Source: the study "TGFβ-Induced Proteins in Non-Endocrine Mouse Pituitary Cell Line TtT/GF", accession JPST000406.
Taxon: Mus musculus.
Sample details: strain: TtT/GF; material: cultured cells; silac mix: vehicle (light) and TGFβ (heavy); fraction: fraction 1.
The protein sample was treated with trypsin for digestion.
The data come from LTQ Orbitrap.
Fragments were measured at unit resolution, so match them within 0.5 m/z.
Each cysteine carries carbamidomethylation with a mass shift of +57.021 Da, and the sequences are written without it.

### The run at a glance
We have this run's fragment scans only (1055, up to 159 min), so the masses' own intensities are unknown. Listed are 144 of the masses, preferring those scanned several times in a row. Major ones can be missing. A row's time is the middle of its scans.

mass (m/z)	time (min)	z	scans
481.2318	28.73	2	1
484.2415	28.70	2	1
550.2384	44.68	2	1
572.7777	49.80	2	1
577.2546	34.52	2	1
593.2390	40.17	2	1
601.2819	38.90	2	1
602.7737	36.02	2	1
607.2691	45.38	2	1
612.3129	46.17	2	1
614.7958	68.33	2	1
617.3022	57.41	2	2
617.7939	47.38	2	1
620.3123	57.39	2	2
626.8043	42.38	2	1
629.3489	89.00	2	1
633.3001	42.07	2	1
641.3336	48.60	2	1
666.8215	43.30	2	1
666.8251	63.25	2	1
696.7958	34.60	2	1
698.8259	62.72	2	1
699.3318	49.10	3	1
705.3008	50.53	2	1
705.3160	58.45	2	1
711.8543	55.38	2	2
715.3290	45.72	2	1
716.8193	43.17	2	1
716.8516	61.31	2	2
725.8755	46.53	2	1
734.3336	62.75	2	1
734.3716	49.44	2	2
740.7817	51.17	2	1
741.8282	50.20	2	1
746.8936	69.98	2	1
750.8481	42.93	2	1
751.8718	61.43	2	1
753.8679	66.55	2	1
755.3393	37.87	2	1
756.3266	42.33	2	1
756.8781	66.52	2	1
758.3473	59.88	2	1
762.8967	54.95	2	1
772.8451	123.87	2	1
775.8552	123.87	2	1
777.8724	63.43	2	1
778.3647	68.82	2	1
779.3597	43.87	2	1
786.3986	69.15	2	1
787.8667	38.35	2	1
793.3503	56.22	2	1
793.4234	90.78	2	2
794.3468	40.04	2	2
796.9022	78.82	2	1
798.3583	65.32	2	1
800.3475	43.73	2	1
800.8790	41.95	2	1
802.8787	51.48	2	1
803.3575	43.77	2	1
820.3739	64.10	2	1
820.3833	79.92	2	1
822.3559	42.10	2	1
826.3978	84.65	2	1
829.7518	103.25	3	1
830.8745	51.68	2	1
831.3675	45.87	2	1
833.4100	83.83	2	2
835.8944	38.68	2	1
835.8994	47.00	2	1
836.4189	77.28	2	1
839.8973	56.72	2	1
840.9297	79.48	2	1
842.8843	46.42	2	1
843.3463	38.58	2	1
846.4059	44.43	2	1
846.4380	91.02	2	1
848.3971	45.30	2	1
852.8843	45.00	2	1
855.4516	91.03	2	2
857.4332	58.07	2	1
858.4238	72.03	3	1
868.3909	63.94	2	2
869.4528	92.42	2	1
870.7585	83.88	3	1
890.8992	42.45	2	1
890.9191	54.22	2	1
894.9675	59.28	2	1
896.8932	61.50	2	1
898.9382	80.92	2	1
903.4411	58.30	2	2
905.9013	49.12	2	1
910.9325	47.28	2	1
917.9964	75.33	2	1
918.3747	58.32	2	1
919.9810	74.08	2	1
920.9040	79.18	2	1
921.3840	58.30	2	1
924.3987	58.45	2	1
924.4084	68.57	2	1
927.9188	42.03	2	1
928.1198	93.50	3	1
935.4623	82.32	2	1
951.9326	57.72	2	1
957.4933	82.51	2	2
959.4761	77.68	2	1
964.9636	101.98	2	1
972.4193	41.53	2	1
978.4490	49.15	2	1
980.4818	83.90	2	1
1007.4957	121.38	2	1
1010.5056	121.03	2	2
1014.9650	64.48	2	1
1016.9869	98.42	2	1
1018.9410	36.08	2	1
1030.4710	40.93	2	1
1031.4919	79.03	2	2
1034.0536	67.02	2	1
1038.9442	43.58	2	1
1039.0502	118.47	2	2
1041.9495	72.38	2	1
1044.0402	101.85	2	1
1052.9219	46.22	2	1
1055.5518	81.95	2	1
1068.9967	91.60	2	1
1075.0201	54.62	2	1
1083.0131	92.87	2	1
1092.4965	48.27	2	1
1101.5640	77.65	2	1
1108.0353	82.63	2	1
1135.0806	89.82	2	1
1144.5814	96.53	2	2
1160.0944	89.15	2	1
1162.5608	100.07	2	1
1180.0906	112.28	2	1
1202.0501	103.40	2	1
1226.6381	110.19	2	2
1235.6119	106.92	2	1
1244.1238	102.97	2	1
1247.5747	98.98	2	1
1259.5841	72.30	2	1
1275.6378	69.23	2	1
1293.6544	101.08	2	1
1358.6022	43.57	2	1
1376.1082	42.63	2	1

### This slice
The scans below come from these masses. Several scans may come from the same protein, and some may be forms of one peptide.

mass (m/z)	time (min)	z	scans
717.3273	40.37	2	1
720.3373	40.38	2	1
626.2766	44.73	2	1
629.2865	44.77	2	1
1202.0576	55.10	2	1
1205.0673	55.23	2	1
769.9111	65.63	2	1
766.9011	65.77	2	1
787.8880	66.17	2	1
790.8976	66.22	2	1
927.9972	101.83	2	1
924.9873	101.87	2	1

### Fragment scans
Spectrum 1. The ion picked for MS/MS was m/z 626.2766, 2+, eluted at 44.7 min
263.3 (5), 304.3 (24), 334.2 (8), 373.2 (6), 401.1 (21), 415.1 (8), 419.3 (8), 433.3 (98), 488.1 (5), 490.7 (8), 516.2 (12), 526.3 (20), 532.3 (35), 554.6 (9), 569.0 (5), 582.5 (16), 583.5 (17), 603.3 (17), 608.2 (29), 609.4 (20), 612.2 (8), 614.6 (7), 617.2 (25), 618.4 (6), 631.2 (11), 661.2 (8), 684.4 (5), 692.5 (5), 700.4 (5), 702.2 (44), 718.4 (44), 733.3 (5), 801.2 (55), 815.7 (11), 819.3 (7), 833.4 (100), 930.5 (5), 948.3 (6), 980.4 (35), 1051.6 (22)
Ions assigned: y2 = 304.3, y3 = 433.3, y4 = 532.3, y5 = 603.3, y6 = 718.4, y7 = 833.4, y8 = 980.4, y8++ = 490.7, y9 = 1051.6, y9++ = 526.3, b4 = 419.3, b8 = 819.3, b9 = 948.3, y3-H2O = 415.1, y6-H2O = 700.4, b4-H2O = 401.1, b5-H2O = 516.2, b6-H2O = 631.2, b9-H2O = 930.5, a7 = 692.5, p-H2O++ = 617.2
Suggested sequence: EAAFDDAVEER (99%)

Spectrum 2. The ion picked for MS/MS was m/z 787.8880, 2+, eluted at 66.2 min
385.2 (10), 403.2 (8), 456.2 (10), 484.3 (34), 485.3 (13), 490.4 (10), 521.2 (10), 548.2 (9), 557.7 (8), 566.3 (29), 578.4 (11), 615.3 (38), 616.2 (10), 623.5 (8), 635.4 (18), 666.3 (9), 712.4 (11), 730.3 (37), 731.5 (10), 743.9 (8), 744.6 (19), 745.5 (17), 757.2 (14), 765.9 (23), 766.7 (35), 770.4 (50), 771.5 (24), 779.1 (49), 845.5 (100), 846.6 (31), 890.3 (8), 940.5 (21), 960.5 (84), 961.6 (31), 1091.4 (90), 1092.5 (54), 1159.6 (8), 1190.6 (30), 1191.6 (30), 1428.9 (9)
Ions assigned: y5 = 521.2, y6 = 578.4, y7 = 635.4, y9 = 845.5, y10 = 960.5, y11 = 1091.4, y12 = 1190.6, b4 = 385.2, b5 = 484.3, b6 = 615.3, b7 = 730.3, b9 = 940.5, b15 = 1428.9, b7-H2O = 712.4, a5 = 456.2, p-H2O++ = 779.1, b5 isotope = 485.3, b6 isotope = 616.2, y9 isotope = 846.6, y10 isotope = 961.6, y11 isotope = 1092.5
Suggested sequence: GVDIVMDPLGGSDTAK (99%)

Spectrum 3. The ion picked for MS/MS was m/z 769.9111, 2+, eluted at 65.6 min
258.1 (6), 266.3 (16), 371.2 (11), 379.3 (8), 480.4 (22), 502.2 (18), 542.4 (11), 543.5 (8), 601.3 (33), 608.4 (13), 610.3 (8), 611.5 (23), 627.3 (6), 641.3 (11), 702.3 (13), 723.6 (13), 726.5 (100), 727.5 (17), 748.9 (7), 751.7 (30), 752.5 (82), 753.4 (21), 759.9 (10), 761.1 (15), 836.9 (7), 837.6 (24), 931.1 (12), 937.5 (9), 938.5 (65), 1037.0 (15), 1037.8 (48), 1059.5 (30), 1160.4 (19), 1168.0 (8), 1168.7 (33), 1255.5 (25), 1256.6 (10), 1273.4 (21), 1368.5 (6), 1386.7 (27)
Ions assigned: y2 = 266.3, y3 = 379.3, y4 = 480.4, y6 = 608.4, y7 = 723.6, y8 = 837.6, y9 = 938.5, y10 = 1037.8, y11 = 1168.7, y12++ = 641.3, b3 = 258.1, b4 = 371.2, b5 = 502.2, b6 = 601.3, b7 = 702.3, b11 = 1059.5, b12 = 1160.4, b13 = 1273.4, b14 = 1386.7, b13-H2O = 1255.5, b14-H2O = 1368.5, p-H2O++ = 761.1
Suggested sequence: DAALMVTNDGATILK[+6.0201] (99%)

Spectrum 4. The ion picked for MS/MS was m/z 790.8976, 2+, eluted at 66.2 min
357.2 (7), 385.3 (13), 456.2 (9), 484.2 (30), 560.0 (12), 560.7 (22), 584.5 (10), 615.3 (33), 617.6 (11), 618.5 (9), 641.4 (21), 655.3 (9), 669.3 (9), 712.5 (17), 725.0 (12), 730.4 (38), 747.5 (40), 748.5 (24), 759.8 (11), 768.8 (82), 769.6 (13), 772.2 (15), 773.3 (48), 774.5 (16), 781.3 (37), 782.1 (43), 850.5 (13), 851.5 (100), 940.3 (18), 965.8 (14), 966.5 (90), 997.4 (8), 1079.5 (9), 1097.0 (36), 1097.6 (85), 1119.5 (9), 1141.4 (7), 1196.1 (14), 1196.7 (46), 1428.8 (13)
Against scan 2, the neutral mass is about 6.02 Da heavier. Shared peaks include scan 2's b4, b6, b7, b9 and b15. Shifted by that mass: that scan's y6 to 584.5, y7 to 641.4, y9 to 851.5, y10 to 966.5, y11 to 1097.6.
Ions assigned: y6 = 584.5, y7 = 641.4, y9 = 851.5, y10 = 966.5, y11 = 1097.6, y12 = 1196.7, y13++ = 655.3, b4 = 385.3, b6 = 615.3, b7 = 730.4, b9 = 940.3, b10 = 997.4, b12 = 1141.4, b15 = 1428.8, y11-H2O = 1079.5, b7-H2O = 712.5, a4 = 357.2, a5 = 456.2, b5 or y10++ = 484.2, p-H2O++ = 782.1
Suggested sequence: GVDIVMDPLGGSDTAK[+6.0201] (99%)

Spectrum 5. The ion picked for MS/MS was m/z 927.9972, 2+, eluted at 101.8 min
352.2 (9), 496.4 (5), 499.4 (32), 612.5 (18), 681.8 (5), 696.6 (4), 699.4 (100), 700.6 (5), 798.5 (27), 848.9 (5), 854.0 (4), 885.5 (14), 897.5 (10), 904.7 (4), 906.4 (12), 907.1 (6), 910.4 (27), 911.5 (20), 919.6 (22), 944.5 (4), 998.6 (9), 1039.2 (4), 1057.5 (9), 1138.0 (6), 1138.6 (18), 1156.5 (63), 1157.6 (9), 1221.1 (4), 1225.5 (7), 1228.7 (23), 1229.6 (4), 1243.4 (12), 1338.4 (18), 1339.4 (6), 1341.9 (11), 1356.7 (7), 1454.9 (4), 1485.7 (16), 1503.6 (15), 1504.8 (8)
Ions assigned: y3 = 352.2, y4 = 499.4, y5 = 612.5, y6 = 699.4, y7 = 798.5, y9 = 998.6, y11 = 1228.7, y12 = 1341.9, y13 = 1454.9, b9 = 944.5, b10 = 1057.5, b11 = 1156.5, b13 = 1356.7, b14 = 1503.6, b5-H2O = 496.4, b11-H2O = 1138.6, b12-H2O = 1225.5, b14-H2O = 1485.7, b11 isotope = 1157.6, y11 isotope = 1229.6, b14 isotope = 1504.8
Suggested sequence: ATDLLLDDSLVSLFGNR[+6.0201] (99%)

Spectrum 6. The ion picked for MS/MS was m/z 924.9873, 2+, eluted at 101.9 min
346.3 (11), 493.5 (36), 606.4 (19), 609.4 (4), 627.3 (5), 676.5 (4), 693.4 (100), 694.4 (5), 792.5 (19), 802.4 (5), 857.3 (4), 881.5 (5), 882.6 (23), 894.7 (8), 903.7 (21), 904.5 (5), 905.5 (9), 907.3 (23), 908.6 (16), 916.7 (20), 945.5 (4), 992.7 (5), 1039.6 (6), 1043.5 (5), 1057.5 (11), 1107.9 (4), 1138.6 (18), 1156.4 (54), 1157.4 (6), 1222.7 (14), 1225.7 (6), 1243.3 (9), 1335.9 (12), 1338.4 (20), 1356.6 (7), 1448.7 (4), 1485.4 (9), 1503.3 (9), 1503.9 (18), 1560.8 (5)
Relative to scan 5, the neutral mass is about 6.02 Da lighter. The peaks in common include scan 5's b10, b11, b13 and b14. Shifted by that mass: scan 5's y3 to 346.3, y4 to 493.5, y5 to 606.4, y6 to 693.4, y7 to 792.5.
Ions assigned: y3 = 346.3, y4 = 493.5, y5 = 606.4, y6 = 693.4, y7 = 792.5, y8 = 905.5, y9 = 992.7, y10 = 1107.9, y11 = 1222.7, y12 = 1335.9, y13 = 1448.7, b6 = 627.3, b8 = 857.3, b10 = 1057.5, b11 = 1156.4, b13 = 1356.6, b14 = 1503.9, b15 = 1560.8, y6-NH3 = 676.5, b6-H2O = 609.4, b10-H2O = 1039.6, b11-H2O = 1138.6, b12-H2O = 1225.7, y6 isotope = 694.4, b11 isotope = 1157.4
Suggested sequence: ATDLLLDDSLVSLFGNR (99%)

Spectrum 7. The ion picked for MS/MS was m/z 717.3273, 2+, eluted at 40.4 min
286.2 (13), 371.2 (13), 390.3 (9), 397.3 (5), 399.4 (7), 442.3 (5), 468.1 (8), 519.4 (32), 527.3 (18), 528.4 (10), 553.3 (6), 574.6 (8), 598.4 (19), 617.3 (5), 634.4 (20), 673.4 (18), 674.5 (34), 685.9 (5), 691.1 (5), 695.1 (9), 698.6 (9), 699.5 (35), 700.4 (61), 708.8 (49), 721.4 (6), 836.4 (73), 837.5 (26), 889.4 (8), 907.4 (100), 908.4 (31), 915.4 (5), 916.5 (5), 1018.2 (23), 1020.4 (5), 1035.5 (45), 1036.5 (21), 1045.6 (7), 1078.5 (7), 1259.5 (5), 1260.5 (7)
Ions assigned: y3 = 390.3, y4 = 519.4, y5 = 634.4, y6 = 721.4, y7 = 836.4, y8 = 907.4, y9 = 1035.5, b3 = 286.2, b4 = 399.4, b5 = 527.3, b6 = 598.4, b9 = 915.4, b12 = 1259.5, y5-NH3 = 617.3, y8-H2O = 889.4, a4 = 371.2, p-H2O++ = 708.8, y7 isotope = 837.5, y8 isotope = 908.4, y9 isotope = 1036.5
Suggested sequence: LGDLQADSDESQR (99%)

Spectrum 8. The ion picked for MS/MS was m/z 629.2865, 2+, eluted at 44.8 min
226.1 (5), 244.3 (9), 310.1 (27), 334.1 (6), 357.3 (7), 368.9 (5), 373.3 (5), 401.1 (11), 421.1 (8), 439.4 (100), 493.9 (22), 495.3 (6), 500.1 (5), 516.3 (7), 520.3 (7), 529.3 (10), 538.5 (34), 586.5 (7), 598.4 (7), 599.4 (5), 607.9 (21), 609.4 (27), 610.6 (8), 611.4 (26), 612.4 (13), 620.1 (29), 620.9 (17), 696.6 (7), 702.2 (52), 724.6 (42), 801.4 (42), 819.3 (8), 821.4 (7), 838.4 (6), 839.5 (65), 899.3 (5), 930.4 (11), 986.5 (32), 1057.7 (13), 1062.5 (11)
Compared with scan 1, the neutral mass is about 6.02 Da heavier. Shared peaks include scan 1's b8. Shifted by that mass: that scan's y2 to 310.1, y3 to 439.4, y4 to 538.5, y5 to 609.4, y6 to 724.6.
Ions assigned: y2 = 310.1, y3 = 439.4, y4 = 538.5, y5 = 609.4, y6 = 724.6, y7 = 839.5, y8 = 986.5, y8++ = 493.9, y9 = 1057.7, y9++ = 529.3, b8 = 819.3, y7-H2O = 821.4, b4-H2O = 401.1, b5-H2O = 516.3, b8-H2O = 801.4, b9-H2O = 930.4, a3 = 244.3
Suggested sequence: EAAFDDAVEER[+6.0201] (99%)

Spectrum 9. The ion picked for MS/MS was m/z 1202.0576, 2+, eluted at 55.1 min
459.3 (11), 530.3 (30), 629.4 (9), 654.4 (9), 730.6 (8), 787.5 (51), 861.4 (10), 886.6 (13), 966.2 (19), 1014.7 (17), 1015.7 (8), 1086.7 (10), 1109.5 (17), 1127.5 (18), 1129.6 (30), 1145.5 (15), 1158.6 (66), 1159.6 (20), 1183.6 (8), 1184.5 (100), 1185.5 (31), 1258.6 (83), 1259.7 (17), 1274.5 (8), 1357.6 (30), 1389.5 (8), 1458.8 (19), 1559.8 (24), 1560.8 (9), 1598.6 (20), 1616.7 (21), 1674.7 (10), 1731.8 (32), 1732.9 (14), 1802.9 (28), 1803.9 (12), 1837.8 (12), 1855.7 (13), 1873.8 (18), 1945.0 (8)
Ions assigned: y5 = 459.3, y6 = 530.3, y7 = 629.4, y8 = 730.6, y9 = 787.5, y10 = 886.6, y11 = 1014.7, y12 = 1129.6, y13 = 1258.6, y14 = 1357.6, y15 = 1458.8, y16 = 1559.8, y17 = 1674.7, y18 = 1731.8, y19 = 1802.9, y20++ = 966.2, b11 = 1145.5, b12 = 1274.5, b13 = 1389.5, b15 = 1616.7, b18 = 1873.8, b19 = 1945.0, b6-H2O = 654.4, b11-H2O = 1127.5, b15-H2O = 1598.6, y13 isotope = 1259.7, y16 isotope = 1560.8, y18 isotope = 1732.9, y19 isotope = 1803.9
Suggested sequence: EDEVQAGDTTVEDQVGTVASGPAK (99%)

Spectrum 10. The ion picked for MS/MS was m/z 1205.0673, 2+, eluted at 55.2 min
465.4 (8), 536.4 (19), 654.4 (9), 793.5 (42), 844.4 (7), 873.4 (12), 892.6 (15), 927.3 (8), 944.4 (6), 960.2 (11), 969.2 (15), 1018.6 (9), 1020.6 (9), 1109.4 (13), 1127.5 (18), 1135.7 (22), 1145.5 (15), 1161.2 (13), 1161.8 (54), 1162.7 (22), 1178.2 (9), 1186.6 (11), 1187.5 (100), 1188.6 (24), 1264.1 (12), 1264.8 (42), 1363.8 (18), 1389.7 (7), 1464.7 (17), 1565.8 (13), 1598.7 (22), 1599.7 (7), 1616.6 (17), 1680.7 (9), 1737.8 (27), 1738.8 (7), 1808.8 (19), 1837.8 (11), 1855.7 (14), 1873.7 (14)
Against scan 9, this peptide measures about 6.02 Da heavier. The peaks in common include that scan's b11, b13, b15 and b18. Moved by the same mass: scan 9's y5 to 465.4, y6 to 536.4, y9 to 793.5, y10 to 892.6, y11 to 1020.6.
Ions assigned: y5 = 465.4, y6 = 536.4, y9 = 793.5, y10 = 892.6, y11 = 1020.6, y12 = 1135.7, y13 = 1264.8, y14 = 1363.8, y15 = 1464.7, y16 = 1565.8, y17 = 1680.7, y18 = 1737.8, y19 = 1808.8, y20++ = 969.2, b8 = 844.4, b11 = 1145.5, b13 = 1389.7, b15 = 1616.6, b18 = 1873.7, y20-H2O++ = 960.2, b6-H2O = 654.4, b9-H2O = 927.3, b11-H2O = 1127.5, b15-H2O = 1598.7, b18-H2O = 1855.7, y21++ or a10 = 1018.6, y18 isotope = 1738.8
Suggested sequence: EDEVQAGDTTVEDQVGTVASGPAK[+6.0201] (99%)

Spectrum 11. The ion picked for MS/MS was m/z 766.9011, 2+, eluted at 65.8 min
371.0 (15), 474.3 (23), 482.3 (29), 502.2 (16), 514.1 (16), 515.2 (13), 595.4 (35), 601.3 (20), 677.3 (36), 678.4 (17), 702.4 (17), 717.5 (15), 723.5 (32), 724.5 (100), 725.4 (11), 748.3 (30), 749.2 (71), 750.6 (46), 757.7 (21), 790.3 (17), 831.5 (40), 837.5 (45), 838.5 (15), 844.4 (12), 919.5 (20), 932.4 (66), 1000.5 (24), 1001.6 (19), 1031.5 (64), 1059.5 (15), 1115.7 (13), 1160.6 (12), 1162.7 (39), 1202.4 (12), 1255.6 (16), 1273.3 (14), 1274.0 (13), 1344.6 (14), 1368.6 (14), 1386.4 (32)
Compared with scan 3, the neutral mass is about 6.02 Da lighter. Shared peaks include that scan's b4, b5, b6, b7, b11 and b12. Moved by the same mass: scan 3's y4 to 474.3, y7 to 717.5, y8 to 831.5, y9 to 932.4, y10 to 1031.5.
Ions assigned: y4 = 474.3, y7 = 717.5, y8 = 831.5, y9 = 932.4, y10 = 1031.5, y11 = 1162.7, b4 = 371.0, b5 = 502.2, b6 = 601.3, b7 = 702.4, b11 = 1059.5, b12 = 1160.6, b13-H2O = 1255.6, b14-H2O = 1368.6, p-H2O++ = 757.7
Suggested sequence: DAALMVTNDGATILK (99%)

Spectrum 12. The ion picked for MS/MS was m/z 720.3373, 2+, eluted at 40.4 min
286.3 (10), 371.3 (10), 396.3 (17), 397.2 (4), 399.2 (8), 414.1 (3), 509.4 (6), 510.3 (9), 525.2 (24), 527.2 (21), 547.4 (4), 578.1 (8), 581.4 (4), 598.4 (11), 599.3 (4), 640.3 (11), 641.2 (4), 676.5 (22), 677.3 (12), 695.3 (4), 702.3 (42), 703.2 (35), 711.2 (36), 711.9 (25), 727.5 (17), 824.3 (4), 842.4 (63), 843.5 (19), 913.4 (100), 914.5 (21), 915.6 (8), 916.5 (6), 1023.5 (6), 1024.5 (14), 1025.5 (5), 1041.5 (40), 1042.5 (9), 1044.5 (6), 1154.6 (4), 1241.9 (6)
Relative to scan 7, the neutral mass is about 6.02 Da heavier. Recurring here: that scan's b3, b4, b5 and b6. Shifted by that mass: scan 7's y3 to 396.3, y4 to 525.2, y5 to 640.3, y6 to 727.5, y7 to 842.4.
Ions assigned: y3 = 396.3, y4 = 525.2, y5 = 640.3, y6 = 727.5, y7 = 842.4, y8 = 913.4, y9 = 1041.5, y10 = 1154.6, y10++ = 578.1, b3 = 286.3, b4 = 399.2, b5 = 527.2, b6 = 598.4, b10 = 1044.5, y7-H2O = 824.3, y9-H2O = 1023.5, y9-NH3 = 1024.5, b5-H2O = 509.4, b5-NH3 = 510.3, b6-NH3 = 581.4, b7-H2O = 695.3, a4 = 371.3, p-H2O++ = 711.2, y3 isotope = 397.2, b6 isotope = 599.3, y5 isotope = 641.2, y7 isotope = 843.5, y8 isotope = 914.5, y9-NH3 isotope = 1025.5, y9 isotope = 1042.5
Suggested sequence: LGDLQADSDESQR[+6.0201] (99%)

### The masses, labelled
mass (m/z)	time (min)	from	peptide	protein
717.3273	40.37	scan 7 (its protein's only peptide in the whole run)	LGDLQADSDESQR	Myo18a (rests on one peptide)
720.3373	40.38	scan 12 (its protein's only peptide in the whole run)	LGDLQADSDESQR[+6.0201]	Myo18a (rests on one peptide)
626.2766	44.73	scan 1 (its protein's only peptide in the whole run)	EAAFDDAVEER	Rbbp4 (rests on one peptide)
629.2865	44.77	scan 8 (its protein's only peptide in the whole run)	EAAFDDAVEER[+6.0201]	Rbbp4 (rests on one peptide)
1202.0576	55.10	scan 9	EDEVQAGDTTVEDQVGTVASGPAK	Lrrfip1
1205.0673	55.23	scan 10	EDEVQAGDTTVEDQVGTVASGPAK[+6.0201]	Lrrfip1
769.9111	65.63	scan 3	DAALMVTNDGATILK[+6.0201]	Cct2
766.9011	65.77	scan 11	DAALMVTNDGATILK	Cct2
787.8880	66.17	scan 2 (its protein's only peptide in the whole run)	GVDIVMDPLGGSDTAK	Vat1 (rests on one peptide)
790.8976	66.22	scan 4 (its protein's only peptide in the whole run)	GVDIVMDPLGGSDTAK[+6.0201]	Vat1 (rests on one peptide)
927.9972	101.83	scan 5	ATDLLLDDSLVSLFGNR[+6.0201]	Prdx5
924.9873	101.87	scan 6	ATDLLLDDSLVSLFGNR	Prdx5